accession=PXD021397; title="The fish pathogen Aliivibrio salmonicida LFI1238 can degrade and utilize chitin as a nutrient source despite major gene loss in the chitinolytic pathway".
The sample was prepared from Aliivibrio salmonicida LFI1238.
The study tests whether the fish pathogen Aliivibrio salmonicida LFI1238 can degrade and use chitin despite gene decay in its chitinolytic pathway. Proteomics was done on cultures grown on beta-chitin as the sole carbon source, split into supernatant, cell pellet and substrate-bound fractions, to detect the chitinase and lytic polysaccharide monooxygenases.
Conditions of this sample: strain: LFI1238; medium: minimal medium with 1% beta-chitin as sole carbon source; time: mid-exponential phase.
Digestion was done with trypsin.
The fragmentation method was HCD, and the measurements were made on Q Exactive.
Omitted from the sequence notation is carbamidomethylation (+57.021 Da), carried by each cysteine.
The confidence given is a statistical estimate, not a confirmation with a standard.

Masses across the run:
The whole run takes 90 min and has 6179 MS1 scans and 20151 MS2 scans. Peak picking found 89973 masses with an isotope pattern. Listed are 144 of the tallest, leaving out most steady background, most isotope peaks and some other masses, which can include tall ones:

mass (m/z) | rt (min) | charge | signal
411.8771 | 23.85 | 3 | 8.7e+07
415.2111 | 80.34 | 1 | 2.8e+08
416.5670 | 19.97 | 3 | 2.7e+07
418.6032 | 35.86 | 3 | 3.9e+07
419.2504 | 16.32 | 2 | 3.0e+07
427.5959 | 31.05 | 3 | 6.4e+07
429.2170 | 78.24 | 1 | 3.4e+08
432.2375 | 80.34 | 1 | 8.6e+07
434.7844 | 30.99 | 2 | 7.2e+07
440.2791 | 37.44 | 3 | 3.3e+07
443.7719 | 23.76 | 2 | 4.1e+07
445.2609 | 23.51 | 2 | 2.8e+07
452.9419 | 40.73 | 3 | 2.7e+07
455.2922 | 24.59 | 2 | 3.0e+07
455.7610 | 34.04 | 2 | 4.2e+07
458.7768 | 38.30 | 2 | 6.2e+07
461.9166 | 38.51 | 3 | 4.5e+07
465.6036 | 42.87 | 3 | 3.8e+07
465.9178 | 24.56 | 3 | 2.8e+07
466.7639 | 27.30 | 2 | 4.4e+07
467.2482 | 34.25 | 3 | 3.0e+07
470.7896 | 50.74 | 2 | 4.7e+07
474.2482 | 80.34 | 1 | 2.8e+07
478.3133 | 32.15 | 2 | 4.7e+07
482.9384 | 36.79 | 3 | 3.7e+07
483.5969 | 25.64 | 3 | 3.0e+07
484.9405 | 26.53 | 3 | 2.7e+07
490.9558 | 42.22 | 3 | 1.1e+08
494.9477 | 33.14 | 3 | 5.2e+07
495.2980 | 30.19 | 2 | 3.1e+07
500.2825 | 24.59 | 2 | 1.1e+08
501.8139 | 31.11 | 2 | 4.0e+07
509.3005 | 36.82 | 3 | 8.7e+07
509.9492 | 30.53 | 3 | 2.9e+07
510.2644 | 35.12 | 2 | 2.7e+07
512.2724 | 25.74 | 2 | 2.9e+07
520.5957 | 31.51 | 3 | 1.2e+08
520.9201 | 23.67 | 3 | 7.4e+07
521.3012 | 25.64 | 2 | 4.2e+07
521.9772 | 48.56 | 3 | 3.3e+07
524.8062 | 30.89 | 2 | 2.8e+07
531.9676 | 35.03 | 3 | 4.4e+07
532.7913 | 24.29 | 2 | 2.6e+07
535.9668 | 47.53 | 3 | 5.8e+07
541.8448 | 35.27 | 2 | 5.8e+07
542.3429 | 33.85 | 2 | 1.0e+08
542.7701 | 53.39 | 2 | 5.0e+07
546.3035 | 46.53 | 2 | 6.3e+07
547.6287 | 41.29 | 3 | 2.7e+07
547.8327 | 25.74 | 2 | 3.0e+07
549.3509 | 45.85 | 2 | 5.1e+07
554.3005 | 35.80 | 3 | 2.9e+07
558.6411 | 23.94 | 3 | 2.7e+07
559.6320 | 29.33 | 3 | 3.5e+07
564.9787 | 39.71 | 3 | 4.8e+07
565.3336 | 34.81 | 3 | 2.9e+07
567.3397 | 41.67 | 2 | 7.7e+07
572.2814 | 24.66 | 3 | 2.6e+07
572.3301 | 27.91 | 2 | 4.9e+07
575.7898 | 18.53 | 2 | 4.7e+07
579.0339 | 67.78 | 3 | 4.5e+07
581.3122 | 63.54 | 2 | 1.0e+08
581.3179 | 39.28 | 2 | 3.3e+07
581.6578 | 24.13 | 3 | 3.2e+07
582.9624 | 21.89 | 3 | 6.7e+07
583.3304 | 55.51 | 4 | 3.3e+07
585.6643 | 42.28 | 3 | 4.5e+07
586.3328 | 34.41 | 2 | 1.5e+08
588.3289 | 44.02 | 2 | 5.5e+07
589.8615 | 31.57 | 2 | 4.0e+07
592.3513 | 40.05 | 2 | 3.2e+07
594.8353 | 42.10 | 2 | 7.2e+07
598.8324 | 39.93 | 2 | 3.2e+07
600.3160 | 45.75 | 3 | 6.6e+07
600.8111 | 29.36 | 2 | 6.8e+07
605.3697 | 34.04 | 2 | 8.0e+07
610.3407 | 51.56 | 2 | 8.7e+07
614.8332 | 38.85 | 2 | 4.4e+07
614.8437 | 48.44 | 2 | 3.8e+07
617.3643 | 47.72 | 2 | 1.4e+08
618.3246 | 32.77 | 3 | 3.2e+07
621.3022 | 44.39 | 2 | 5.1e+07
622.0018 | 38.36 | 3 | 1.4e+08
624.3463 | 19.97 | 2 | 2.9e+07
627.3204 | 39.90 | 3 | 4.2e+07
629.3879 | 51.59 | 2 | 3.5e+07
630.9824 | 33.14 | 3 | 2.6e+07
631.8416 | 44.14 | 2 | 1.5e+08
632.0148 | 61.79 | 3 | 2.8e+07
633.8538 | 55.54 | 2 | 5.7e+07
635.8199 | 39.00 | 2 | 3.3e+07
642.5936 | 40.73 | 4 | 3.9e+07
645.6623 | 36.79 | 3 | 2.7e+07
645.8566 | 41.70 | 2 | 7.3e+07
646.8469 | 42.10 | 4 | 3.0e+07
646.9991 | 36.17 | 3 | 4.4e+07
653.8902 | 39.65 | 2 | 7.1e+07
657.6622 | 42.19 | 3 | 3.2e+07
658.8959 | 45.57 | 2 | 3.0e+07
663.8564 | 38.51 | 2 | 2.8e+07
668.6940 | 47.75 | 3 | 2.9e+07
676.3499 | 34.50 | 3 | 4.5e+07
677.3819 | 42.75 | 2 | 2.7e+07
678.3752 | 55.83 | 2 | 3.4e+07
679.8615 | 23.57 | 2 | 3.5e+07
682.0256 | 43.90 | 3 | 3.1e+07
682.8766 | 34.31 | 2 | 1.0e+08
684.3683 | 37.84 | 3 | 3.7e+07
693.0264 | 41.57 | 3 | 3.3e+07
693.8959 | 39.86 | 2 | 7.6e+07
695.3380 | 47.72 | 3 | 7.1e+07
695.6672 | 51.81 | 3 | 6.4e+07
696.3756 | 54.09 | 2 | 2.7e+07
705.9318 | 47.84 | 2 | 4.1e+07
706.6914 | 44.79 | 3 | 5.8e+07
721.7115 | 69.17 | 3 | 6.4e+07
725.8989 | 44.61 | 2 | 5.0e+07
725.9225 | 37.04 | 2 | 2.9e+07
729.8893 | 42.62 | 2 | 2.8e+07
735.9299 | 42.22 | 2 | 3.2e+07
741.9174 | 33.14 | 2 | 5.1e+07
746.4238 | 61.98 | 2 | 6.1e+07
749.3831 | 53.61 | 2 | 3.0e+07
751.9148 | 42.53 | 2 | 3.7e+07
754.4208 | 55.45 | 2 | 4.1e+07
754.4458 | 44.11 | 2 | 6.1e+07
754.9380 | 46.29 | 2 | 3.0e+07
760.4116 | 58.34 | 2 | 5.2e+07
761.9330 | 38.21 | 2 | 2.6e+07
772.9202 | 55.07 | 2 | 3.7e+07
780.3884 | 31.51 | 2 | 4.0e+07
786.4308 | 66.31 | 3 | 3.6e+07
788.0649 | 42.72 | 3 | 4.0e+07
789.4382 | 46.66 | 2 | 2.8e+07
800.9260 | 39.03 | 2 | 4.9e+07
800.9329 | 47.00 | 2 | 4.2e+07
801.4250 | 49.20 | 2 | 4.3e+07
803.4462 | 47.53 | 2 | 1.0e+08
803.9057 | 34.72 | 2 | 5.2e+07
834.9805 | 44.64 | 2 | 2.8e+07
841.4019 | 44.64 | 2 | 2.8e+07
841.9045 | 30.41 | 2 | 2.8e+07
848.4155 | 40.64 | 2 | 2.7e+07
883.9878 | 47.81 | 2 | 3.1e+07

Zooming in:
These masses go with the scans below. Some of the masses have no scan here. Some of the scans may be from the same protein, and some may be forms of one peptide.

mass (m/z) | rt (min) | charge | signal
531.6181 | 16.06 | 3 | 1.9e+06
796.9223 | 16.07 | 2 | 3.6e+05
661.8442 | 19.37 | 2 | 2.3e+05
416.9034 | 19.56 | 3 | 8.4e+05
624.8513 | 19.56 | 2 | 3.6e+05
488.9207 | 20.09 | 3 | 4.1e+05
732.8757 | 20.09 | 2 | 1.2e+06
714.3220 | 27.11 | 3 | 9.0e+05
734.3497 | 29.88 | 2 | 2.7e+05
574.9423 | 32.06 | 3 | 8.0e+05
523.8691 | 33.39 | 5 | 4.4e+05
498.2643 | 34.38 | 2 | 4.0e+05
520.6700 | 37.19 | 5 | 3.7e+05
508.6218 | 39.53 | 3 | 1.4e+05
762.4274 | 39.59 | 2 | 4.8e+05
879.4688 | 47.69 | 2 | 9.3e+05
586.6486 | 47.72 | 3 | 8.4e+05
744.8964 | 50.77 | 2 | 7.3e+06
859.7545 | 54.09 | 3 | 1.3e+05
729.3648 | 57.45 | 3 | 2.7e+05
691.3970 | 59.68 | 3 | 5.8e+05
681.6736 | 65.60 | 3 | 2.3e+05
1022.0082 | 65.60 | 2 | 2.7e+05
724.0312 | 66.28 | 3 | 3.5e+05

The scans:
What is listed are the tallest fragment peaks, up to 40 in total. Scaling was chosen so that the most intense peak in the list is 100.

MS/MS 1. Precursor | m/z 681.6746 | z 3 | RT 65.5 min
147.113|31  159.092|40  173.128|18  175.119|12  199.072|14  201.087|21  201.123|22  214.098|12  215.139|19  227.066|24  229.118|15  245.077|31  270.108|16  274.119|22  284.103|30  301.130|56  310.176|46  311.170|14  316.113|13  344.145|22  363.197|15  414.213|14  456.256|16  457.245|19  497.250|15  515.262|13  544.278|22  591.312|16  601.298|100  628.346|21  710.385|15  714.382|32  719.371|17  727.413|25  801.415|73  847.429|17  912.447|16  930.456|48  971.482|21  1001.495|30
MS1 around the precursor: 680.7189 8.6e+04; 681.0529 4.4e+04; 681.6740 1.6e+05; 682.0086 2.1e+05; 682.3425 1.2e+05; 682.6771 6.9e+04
Matches:
1. WNITLVEDAAESLGSFYK (secure)
Assignments: 601.30 is y5 | 801.42 is y7 | 301.13 is b2 | 930.46 is y8 | 310.18 is y2 | 159.09 is imm W | 714.38 is y6 | 245.08 is internal ED | 147.11 is y1 | 1001.50 is y9 | 284.10 is b2-NH3 | 727.41 is b6 | 227.07 is internal ED-H2O | 544.28 is y4 | 344.15 is internal VED | 201.12 is internal SL | 971.48 is b8 | 628.35 is b5 | 201.09 is internal AE | 215.14 is internal IT | 457.25 is y3 | 173.13 is internal SL-CO | 912.45 is y8-H2O | 229.12 is internal VE | 710.39 is b6-NH3 | 497.25 is b4-H2O | 414.21 is b3 | 515.26 is b4 | 316.11 is internal EDA

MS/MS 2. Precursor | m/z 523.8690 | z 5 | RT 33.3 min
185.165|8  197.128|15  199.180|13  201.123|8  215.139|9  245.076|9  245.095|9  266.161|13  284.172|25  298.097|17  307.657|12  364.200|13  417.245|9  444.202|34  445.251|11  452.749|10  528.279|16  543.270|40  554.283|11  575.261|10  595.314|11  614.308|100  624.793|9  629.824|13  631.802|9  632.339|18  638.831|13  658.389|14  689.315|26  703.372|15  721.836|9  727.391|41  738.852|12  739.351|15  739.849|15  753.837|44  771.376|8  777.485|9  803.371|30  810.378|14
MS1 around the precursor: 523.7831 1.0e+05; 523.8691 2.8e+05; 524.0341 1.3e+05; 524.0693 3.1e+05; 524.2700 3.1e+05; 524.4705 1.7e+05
Matches:
1. AVVPM[Oxidation]HTFGHPVELDELIAVCHK (uncertain)
Assignments: 614.31 is y5 | 727.39 is y6 | 543.27 is y4 | 444.20 is y3 | 284.17 is y2 | 266.16 is y2-H2O | 364.20 is y6++ | 307.66 is y5++ | 554.28 is internal PVELD

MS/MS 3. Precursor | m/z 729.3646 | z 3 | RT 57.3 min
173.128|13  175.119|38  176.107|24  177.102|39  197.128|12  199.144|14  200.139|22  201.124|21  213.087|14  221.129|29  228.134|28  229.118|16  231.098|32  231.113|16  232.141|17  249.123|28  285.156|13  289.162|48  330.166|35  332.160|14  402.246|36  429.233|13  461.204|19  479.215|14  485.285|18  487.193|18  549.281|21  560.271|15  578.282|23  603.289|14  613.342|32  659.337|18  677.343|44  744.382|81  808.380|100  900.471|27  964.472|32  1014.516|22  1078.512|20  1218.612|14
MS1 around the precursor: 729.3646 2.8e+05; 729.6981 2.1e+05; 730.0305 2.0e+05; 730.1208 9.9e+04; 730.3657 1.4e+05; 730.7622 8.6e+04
Matches:
1. FTTEVVVQGFNGVMQM[Oxidation]LGGR (secure)
Assignments: 808.38 is y7 | 744.38 is y7-CH4SO | 289.16 is y3 | 175.12 is y1 | 402.25 is y4 | 330.17 is internal TEV | 964.47 is y9 | 613.34 is y6-CH4SO | 231.10 is internal TE | 221.13 is a2 | 228.13 is internal VQ | 249.12 is b2 | 900.47 is y9-CH4SO | 578.28 is b5 | 200.14 is internal VQ-CO | 1014.52 is y10-CH4SO | 549.28 is y5 | 201.12 is internal EV-CO | 1078.51 is y10 | 461.20 is b4-H2O | 659.34 is b6-H2O | 485.29 is y5-CH4SO | 232.14 is y2 | 231.11 is b2-H2O | 229.12 is internal EV | 560.27 is b5-H2O | 332.16 is b3-H2O | 213.09 is internal TE-H2O | 479.22 is b4 | 1218.61 is y12-CH4SO | 199.14 is internal VV | 285.16 is internal VQG | 429.23 is internal TEVV

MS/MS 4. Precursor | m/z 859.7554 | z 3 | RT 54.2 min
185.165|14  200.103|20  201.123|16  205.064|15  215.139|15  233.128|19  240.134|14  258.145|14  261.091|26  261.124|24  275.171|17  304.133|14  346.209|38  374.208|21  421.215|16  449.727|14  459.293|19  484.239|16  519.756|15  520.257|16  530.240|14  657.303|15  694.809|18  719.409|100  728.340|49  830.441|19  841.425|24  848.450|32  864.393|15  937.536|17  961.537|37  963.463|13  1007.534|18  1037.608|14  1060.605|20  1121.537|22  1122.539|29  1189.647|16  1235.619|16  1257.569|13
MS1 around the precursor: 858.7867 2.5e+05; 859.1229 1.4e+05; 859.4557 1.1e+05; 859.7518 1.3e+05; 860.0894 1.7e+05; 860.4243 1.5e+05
Matches:
1. M[Oxidation]PNLNAALGCAQMEVLEPYLAQK (secure)
Assignments: 719.41 is y6 | 728.34 is b7 | 346.21 is y3 | 961.54 is y8 | 848.45 is y7 | 261.09 is internal ME | 261.12 is internal PY | 841.43 is b8 | 374.21 is internal PYL | 200.10 is internal AQ | 1060.61 is y9 | 830.44 is y7-H2O | 459.29 is y4 | 233.13 is internal PY-CO | 275.17 is y2 | 1189.65 is y10 | 657.30 is b6 | 258.15 is y2-NH3 | 1257.57 is b12

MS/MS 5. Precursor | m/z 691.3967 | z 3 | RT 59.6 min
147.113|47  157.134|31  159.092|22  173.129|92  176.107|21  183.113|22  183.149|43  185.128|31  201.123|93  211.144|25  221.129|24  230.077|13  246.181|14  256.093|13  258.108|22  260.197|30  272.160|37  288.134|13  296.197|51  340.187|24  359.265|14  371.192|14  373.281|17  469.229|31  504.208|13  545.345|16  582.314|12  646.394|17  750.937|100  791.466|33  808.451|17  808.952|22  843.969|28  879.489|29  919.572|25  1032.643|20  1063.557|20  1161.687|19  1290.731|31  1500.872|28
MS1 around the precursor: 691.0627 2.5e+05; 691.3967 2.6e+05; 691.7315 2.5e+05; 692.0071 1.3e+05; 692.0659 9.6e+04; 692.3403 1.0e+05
Matches:
1. ISLAADPIEEIKVGFDILK as its M+1 isotope (secure)
Assignments: 750.94 is y13++ | 201.12 is b2 | 173.13 is a2 | 296.20 is b3-H2O | 147.11 is y1 | 183.15 is internal PI-CO | 272.16 is internal SLA | 791.47 is y7 | 185.13 is internal LA | 1290.73 is y11 | 469.23 is internal PIEE | 157.13 is internal LA-CO | 260.20 is y2 | 879.49 is y16++ | 1500.87 is y13 | 843.97 is y15++ | 211.14 is internal PI | 340.19 is internal PIE | 808.95 is y14++ iso1 | 183.11 is b2-H2O | 258.11 is internal AAD | 1032.64 is y9 | 1161.69 is y10 | 808.45 is y14++ | 373.28 is y3 | 371.19 is internal LAAD | 582.31 is internal PIEEI

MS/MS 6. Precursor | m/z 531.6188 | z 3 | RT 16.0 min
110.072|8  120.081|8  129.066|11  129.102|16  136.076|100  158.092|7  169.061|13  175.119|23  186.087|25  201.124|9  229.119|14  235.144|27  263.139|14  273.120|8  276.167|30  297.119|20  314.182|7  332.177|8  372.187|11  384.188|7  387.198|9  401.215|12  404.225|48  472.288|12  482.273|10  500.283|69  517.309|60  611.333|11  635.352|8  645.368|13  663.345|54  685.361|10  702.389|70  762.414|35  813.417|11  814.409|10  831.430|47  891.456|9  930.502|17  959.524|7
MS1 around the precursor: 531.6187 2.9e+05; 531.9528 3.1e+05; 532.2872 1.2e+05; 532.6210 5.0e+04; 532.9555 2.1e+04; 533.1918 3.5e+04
Matches:
1. KGSQVYVEGQLQTR (secure)
Assignments: 136.08 is imm Y | 702.39 is y6 | 500.28 is b5 | 517.31 is y4 | 663.35 is b6 | 404.23 is y3 | 831.43 is y7 | 762.41 is b7 | 276.17 is y2 | 235.14 is internal VY-CO | 186.09 is internal GQ | 175.12 is y1 | 930.50 is y8 | 263.14 is internal VY | 229.12 is internal VE | 645.37 is y5 | 401.22 is b4 | 472.29 is a5 | 372.19 is internal GSQV | 813.42 is y7-H2O | 482.27 is b5-H2O | 814.41 is y7-NH3 | 685.36 is y6-NH3 | 201.12 is internal VE-CO | 387.20 is y3-NH3 | 891.46 is b8 | 332.18 is b6++ | 273.12 is internal GSQ | 635.35 is a6 | 314.18 is y5-H2O++ | 158.09 is y1-NH3 | 384.19 is b4-NH3

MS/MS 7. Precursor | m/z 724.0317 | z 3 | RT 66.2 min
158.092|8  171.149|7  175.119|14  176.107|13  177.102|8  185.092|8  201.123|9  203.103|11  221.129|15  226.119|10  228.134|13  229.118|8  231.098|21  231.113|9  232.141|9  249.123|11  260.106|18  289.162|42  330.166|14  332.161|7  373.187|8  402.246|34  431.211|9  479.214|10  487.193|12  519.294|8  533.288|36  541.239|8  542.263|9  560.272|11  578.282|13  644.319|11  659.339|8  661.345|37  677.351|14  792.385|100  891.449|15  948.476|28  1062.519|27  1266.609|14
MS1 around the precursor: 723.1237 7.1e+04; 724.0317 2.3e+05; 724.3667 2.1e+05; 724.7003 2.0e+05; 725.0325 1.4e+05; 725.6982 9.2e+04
Compared with scan 3, this peptide measures about 16.00 Da lighter. The peaks in common include scan 3's b2, b4, b5, y1, y2, y3 and y4. Moved by the same mass: that scan's y5 to 533.29, y7 to 792.39, y9 to 948.48, y10 to 1062.52.
Matches:
1. FTTEVVVQGFNGVMQMLGGR (secure)
Assignments: 792.39 is y7 | 289.16 is y3 | 661.35 is y6 | 533.29 is y5 | 402.25 is y4 | 948.48 is y9 | 1062.52 is y10 | 231.10 is internal TE | 260.11 is internal MQ | 221.13 is a2 | 891.45 is y8 | 175.12 is y1 | 677.35 is b6 | 330.17 is internal TEV | 1266.61 is y12 | 578.28 is b5 | 228.13 is internal VQ | 560.27 is b5-H2O | 249.12 is b2 | 203.10 is internal TT | 644.32 is y6-NH3 | 479.21 is b4 | 232.14 is y2 | 201.12 is internal EV-CO | 231.11 is b2-H2O | 431.21 is internal TTEV | 158.09 is y1-NH3 | 373.19 is internal QML | 659.34 is b6-H2O | 229.12 is internal EV | 185.09 is internal TT-H2O | 332.16 is b3-H2O

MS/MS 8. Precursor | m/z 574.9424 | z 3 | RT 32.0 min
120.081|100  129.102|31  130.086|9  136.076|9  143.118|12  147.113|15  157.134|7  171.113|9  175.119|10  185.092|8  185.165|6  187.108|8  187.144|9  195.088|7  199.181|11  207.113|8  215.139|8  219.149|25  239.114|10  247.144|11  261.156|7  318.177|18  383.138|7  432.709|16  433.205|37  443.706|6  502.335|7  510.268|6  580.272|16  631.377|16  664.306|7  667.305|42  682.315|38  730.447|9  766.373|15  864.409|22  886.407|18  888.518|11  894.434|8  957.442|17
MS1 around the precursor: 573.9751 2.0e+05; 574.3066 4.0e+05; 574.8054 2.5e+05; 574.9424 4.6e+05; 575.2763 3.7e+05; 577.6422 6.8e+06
Matches:
1. HTGTLGDFGAVSFN[Deamidated]GNK (secure)
Assignments: 120.08 is imm F | 667.31 is y6 | 682.32 is b7 | 433.21 is y4 | 129.10 is y1-H2O | 886.41 is b9 | 318.18 is y3 | 957.44 is b10 | 580.27 is y5 | 766.37 is y7 | 147.11 is y1 | 143.12 is internal LG-CO | 239.11 is b2 | 130.09 is y1-NH3 | 171.11 is internal LG | 187.14 is internal TL-CO | 215.14 is internal TL | 894.43 is y9 | 187.11 is internal VS | 261.16 is y2 | 664.31 is b7-H2O | 443.71 is b9++ | 510.27 is b5

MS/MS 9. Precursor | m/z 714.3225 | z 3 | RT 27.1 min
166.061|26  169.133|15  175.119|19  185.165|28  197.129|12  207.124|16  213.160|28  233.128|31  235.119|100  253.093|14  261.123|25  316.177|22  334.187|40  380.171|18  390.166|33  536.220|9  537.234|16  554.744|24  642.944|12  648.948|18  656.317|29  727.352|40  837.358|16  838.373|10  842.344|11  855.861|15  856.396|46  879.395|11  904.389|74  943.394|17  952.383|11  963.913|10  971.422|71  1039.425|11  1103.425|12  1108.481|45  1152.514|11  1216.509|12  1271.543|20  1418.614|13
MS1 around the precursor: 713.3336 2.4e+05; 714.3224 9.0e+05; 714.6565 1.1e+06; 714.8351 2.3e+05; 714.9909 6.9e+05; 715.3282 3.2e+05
Matches:
1. VPHPYEFYHDEAGFNYR (secure)
Assignments: 235.12 is internal PH | 904.39 is y14++ | 971.42 is y8 | 856.40 is y7 | 1108.48 is y9 | 334.19 is b3 | 727.35 is y6 | 390.17 is internal PYE | 233.13 is internal PY-CO | 656.32 is y5 | 261.12 is internal PY | 554.74 is y9++ | 316.18 is b3-H2O | 1271.54 is y10 | 175.12 is y1 | 648.95 is y15+++ | 207.12 is internal PH-CO | 837.36 is internal PYEFYH | 537.23 is internal PYEF | 855.86 is y13++ | 169.13 is a2 | 253.09 is internal HD | 1418.61 is y11 | 197.13 is b2 | 963.91 is y15-H2O++
Probable co-eluting peptide: VILCTGDM[Oxidation]GFGSR [z=2] - 213.16 is b2 | 842.34 is y8 | 943.39 is y9 | 1103.43 is y10 | 1216.51 is y11

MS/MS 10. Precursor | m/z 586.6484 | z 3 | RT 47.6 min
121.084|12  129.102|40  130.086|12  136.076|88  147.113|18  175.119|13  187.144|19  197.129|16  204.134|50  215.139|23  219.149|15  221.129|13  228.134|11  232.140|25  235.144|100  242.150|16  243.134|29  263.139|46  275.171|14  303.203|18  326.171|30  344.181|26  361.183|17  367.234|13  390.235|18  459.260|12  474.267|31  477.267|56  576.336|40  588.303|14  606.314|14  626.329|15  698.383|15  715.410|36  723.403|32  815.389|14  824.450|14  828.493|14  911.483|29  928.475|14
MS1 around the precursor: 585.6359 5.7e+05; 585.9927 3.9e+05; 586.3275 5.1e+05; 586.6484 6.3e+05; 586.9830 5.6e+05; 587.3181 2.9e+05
Matches:
1. YVLETIQSTFVSSVGK (secure)
Assignments: 235.14 is a2 | 136.08 is imm Y | 477.27 is y5 | 204.13 is y2 | 263.14 is b2 | 576.34 is y6 | 129.10 is y1-H2O | 723.40 is y7 | 326.17 is internal LET-H2O | 243.13 is internal LE | 911.48 is y9 | 344.18 is internal LET | 215.14 is internal TI | 187.14 is internal TI-CO | 390.24 is y4 | 303.20 is y3 | 147.11 is y1 | 197.13 is internal TI-H2O | 242.15 is internal IQ | 588.30 is b5-H2O | 606.31 is b5 | 824.45 is y8 | 130.09 is y1-NH3 | 459.26 is y5-H2O

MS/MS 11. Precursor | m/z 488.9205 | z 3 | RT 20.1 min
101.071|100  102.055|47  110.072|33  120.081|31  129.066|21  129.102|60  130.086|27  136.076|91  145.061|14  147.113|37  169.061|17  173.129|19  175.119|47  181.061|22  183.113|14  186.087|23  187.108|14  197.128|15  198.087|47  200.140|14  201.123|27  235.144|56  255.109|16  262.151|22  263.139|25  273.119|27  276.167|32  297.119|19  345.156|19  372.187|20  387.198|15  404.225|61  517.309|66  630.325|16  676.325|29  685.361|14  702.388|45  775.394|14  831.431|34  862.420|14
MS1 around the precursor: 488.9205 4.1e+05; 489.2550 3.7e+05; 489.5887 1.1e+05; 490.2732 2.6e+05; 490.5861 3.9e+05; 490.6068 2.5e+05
Against scan 6, the neutral mass is about 128.09 Da lighter. Shared peaks include that scan's y1, y2, y3, y4, y6 and y7. Moved by the same mass: that scan's b4 to 273.12 (b3 here), b5 to 372.19 (b4 here).
Matches:
1. GSQVYVEGQLQTR (secure)
Assignments: 101.07 is imm Q | 136.08 is imm Y | 517.31 is y4 | 404.23 is y3 | 102.06 is imm E | 175.12 is y1 | 702.39 is y6 | 831.43 is y7 | 276.17 is y2 | 273.12 is b3 | 372.19 is b4 | 255.11 is b3-H2O | 387.20 is y3-NH3 | 145.06 is b2 | 685.36 is y6-NH3

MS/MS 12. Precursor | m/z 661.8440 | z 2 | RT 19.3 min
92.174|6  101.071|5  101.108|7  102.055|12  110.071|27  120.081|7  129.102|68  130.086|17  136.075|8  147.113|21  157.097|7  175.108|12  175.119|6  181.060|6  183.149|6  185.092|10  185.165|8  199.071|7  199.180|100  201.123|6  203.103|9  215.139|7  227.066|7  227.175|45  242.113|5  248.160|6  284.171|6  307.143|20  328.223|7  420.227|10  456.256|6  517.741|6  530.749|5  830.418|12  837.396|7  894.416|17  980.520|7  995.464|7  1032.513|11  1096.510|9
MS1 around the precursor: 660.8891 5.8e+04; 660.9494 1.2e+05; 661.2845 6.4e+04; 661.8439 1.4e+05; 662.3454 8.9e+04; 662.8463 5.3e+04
Matches:
1. IITTGGGGM[Oxidation]VLCK (secure)
Assignments: 199.18 is a2 | 129.10 is y1-H2O | 227.18 is b2 | 147.11 is y1 | 307.14 is y2 | 894.42 is y9 | 130.09 is y1-NH3 | 175.11 is internal TT-CO | 830.42 is y9-CH4SO | 1032.51 is y11-CH4SO | 420.23 is y3 | 185.09 is internal TT-H2O | 203.10 is internal TT | 1096.51 is y11 | 837.40 is y8 | 101.11 is imm K | 215.14 is internal IT | 328.22 is b3 | 995.46 is y10

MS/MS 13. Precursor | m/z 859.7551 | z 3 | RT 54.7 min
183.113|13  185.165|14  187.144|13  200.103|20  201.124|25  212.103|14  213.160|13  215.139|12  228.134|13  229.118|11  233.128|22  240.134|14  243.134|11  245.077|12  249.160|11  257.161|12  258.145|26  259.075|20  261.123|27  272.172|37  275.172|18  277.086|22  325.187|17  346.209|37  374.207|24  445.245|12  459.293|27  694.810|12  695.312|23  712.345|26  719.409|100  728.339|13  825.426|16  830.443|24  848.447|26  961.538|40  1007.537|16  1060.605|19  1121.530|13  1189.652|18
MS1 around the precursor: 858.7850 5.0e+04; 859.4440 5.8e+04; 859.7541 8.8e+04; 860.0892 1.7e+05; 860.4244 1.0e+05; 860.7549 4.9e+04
The same precursor as scan 4 and at about the same time. A modification may sit on another residue here, which would move the fragments between the two sites. Recurring here: that scan's y2, y3, y4, y6, y7, y8, y9 and y10.
Matches:
1. MPNLNAALGCAQM[Oxidation]EVLEPYLAQK (probable)
Assignments: 719.41 is y6 | 961.54 is y8 | 346.21 is y3 | 459.29 is y4 | 261.12 is internal PY | 712.35 is b7 | 848.45 is y7 | 258.15 is y2-NH3 | 201.12 is internal EV-CO | 830.44 is y7-H2O | 374.21 is internal PYL | 695.31 is b7-NH3 | 277.09 is internal M[Oxidation]E | 233.13 is internal PY-CO | 259.08 is internal M[Oxidation]E-H2O | 200.10 is internal AQ | 1060.61 is y9 | 1189.65 is y10 | 275.17 is y2 | 325.19 is internal PNL | 825.43 is b8 | 212.10 is internal PN | 185.17 is internal VL-CO | 213.16 is internal VL | 228.13 is internal NL | 445.25 is internal PYLA | 257.16 is y2-H2O | 215.14 is internal LE-CO | 243.13 is internal LE | 229.12 is internal EV

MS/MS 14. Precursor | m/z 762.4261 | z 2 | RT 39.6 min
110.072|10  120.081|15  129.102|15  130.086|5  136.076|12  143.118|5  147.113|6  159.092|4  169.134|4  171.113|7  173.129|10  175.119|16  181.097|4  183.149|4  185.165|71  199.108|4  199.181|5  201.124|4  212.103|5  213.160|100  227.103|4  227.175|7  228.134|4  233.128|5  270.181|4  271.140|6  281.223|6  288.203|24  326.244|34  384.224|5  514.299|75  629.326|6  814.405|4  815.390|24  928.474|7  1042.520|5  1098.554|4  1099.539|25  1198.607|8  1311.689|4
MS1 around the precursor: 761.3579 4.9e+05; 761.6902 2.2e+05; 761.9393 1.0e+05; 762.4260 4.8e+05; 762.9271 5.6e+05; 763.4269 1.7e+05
Matches:
1. VILVGNLGQ[Deamidated]DPEIR (probable)
Assignments: 213.16 is b2 | 514.30 is y4 | 185.17 is a2 | 326.24 is b3 | 1099.54 is y10 | 288.20 is y2 | 815.39 is y7 | 175.12 is y1 | 1198.61 is y11 | 227.18 is internal IL | 171.11 is internal LG | 928.47 is y8 | 629.33 is y5 | 271.14 is internal VGN | 199.18 is internal IL-CO | 384.22 is internal LVGN | 1042.52 is y9 | 143.12 is internal LG-CO | 270.18 is internal LVG | 199.11 is internal PE-CO | 227.10 is internal PE | 1311.69 is y12 | 228.13 is internal NL

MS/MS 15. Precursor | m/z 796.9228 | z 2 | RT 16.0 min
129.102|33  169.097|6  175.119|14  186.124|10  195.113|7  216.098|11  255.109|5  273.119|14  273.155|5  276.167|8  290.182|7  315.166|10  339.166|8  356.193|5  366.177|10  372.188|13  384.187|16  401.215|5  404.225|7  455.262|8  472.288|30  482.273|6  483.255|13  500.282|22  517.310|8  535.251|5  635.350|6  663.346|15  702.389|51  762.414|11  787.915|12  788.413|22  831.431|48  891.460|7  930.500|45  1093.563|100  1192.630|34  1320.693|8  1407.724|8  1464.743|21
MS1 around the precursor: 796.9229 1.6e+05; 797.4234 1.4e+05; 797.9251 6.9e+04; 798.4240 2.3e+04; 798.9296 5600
Same neutral mass as scan 6, at another charge and at about the same time. The peaks in common include that scan's b8, y1, y2, y3, y4, y6, y7 and y8.
Matches:
1. KGSQVYVEGQLQTR (secure)
Assignments: 1093.56 is y9 | 702.39 is y6 | 831.43 is y7 | 930.50 is y8 | 1192.63 is y10 | 472.29 is a5 | 788.41 is parent-NH3++ | 500.28 is b5 | 1464.74 is y13 | 384.19 is b4-NH3 | 663.35 is b6 | 175.12 is y1 | 273.12 is internal GSQ | 483.26 is b5-NH3 | 372.19 is internal GSQV | 787.92 is parent-H2O++ | 216.10 is internal SQ | 762.41 is b7 | 186.12 is b2 | 315.17 is internal SQV | 1407.72 is y12 | 517.31 is y4 | 276.17 is y2 | 1320.69 is y11 | 404.23 is y3 | 891.46 is b8 | 482.27 is b5-H2O | 169.10 is b2-NH3 | 635.35 is a6 | 255.11 is internal GSQ-H2O | 401.22 is b4 | 273.16 is b3

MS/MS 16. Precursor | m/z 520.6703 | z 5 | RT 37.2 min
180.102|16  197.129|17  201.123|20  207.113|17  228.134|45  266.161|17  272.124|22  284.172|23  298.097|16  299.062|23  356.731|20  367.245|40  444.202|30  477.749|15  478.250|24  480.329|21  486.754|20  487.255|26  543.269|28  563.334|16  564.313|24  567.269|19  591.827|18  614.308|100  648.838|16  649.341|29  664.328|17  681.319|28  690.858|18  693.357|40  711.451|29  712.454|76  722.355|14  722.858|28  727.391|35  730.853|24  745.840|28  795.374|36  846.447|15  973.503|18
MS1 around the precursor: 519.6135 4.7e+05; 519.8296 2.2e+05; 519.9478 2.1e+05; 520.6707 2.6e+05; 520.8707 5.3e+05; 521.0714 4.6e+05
Matches:
1. AVVPMHTFGHPVELDELIAVCHK (uncertain)
Assignments: 614.31 is y5 | 727.39 is y6 | 444.20 is y3 | 543.27 is y4 | 284.17 is y2 | 266.16 is y2-H2O

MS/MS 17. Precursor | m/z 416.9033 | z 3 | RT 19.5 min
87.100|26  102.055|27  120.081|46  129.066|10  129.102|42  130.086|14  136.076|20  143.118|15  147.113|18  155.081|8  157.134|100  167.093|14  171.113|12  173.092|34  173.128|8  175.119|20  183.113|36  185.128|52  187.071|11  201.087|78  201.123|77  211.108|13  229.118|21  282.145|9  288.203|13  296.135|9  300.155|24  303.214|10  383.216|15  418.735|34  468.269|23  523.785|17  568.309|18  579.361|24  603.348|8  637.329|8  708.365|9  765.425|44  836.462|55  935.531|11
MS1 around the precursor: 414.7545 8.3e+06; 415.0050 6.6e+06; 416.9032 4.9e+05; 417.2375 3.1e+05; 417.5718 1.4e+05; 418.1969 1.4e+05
Matches:
1. LAEVAGEYLRK (secure)
Assignments: 157.13 is a2 | 201.09 is internal AE | 201.12 is internal EV-CO | 836.46 is y7 | 185.13 is b2 | 765.43 is y6 | 129.10 is y1-H2O | 173.09 is internal AE-CO | 418.74 is y7++ | 102.06 is imm E | 579.36 is y4 | 300.16 is internal AEV | 468.27 is y8++ | 229.12 is internal EV | 136.08 is imm Y | 147.11 is y1 | 568.31 is y10++ | 523.79 is y9-H2O++ | 383.22 is y6++ | 143.12 is internal VA-CO | 130.09 is y1-NH3 | 211.11 is internal EV-H2O | 171.11 is internal VA | 187.07 is internal GE | 935.53 is y8 | 303.21 is y2 | 129.07 is internal AG | 282.15 is internal AEV-H2O

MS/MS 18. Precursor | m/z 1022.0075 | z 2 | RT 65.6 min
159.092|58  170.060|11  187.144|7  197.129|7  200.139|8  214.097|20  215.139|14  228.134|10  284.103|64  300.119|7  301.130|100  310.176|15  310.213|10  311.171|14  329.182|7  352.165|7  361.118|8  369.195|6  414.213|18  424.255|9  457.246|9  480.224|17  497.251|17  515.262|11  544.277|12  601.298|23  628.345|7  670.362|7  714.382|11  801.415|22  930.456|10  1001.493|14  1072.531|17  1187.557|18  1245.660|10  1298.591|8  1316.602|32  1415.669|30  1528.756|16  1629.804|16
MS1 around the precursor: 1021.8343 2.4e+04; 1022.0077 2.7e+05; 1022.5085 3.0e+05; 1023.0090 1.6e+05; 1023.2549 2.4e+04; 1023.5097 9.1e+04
Same neutral mass as scan 1, at another charge and at about the same time. Recurring here: scan 1's y2, y3, y4, y5, y6, y7, y8 and y9.
Matches:
1. WNITLVEDAAESLGSFYK (secure)
Assignments: 301.13 is b2 | 284.10 is b2-NH3 | 159.09 is imm W | 1316.60 is y12 | 1415.67 is y13 | 601.30 is y5 | 801.42 is y7 | 414.21 is b3 | 1187.56 is y11 | 497.25 is b4-H2O | 1072.53 is y10 | 1629.80 is y15 | 1528.76 is y14 | 310.18 is y2 | 215.14 is internal IT | 1001.49 is y9 | 311.17 is internal NIT-H2O | 544.28 is y4 | 515.26 is b4 | 714.38 is y6 | 228.13 is internal NI | 930.46 is y8 | 457.25 is y3 | 200.14 is internal NI-CO | 1298.59 is y12-H2O | 197.13 is internal IT-H2O | 329.18 is internal NIT | 187.14 is internal IT-CO | 628.35 is b5

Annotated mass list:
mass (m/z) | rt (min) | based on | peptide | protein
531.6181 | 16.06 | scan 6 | KGSQVYVEGQLQTR | ssb
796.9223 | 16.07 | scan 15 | KGSQVYVEGQLQTR | ssb
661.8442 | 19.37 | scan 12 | IITTGGGGM[Oxidation]VLCK | DegT/DnrJ/EryC1/StrS aminotransferase (B6EPC8)
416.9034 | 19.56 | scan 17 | LAEVAGEYLRK | ssb
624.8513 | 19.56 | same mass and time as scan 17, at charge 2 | LAEVAGEYLRK | ssb
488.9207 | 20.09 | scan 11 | GSQVYVEGQLQTR | ssb
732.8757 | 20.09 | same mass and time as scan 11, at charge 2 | GSQVYVEGQLQTR | ssb
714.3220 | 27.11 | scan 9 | VPHPYEFYHDEAGFNYR | DegT/DnrJ/EryC1/StrS aminotransferase (B6EPC8)
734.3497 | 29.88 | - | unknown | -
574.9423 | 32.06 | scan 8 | HTGTLGDFGAVSFN[Deamidated]GNK | DegT/DnrJ/EryC1/StrS aminotransferase (B6EPC8)
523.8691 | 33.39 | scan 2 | AVVPM[Oxidation]HTFGHPVELDELIAVCHK (uncertain) | DegT/DnrJ/EryC1/StrS aminotransferase (B6EPC8), if the peptide is right
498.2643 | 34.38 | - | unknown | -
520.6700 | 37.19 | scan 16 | AVVPMHTFGHPVELDELIAVCHK (uncertain) | DegT/DnrJ/EryC1/StrS aminotransferase (B6EPC8), if the peptide is right
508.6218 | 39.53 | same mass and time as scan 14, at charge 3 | VILVGNLGQ[Deamidated]DPEIR | ssb
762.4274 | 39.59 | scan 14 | VILVGNLGQ[Deamidated]DPEIR | ssb
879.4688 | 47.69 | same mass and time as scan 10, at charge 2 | YVLETIQSTFVSSVGK | DegT/DnrJ/EryC1/StrS aminotransferase (B6EPC8)
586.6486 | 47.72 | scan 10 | YVLETIQSTFVSSVGK | DegT/DnrJ/EryC1/StrS aminotransferase (B6EPC8)
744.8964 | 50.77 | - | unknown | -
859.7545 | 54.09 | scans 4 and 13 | M[Oxidation]PNLNAALGCAQMEVLEPYLAQK | DegT/DnrJ/EryC1/StrS aminotransferase (B6EPC8)
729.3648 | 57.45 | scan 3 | FTTEVVVQGFNGVMQM[Oxidation]LGGR | ssb
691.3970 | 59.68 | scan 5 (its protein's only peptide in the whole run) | ISLAADPIEEIKVGFDILK as its M+1 isotope | ispG (rests on one peptide)
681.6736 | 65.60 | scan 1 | WNITLVEDAAESLGSFYK | DegT/DnrJ/EryC1/StrS aminotransferase (B6EPC8)
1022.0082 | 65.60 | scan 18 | WNITLVEDAAESLGSFYK | DegT/DnrJ/EryC1/StrS aminotransferase (B6EPC8)
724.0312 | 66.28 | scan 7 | FTTEVVVQGFNGVMQMLGGR | ssb

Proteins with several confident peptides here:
- Scans 1, 4, 8, 9, 10, 12, 13 and 18: 6 peptides of DegT/DnrJ/EryC1/StrS aminotransferase (VSAL_I0171, B6EPC8). These scans cover residues 34-49, 179-196, 199-228 and 245-284 of its 381 residues. Scans 2 and 16 may belong here too.
- Scans 3, 6, 7, 11, 14, 15 and 17: 5 peptides of Single-stranded DNA-binding protein (ssb, B6EM65). These scans cover residues 9-22, 64-87 and 98-117 of its 183 residues.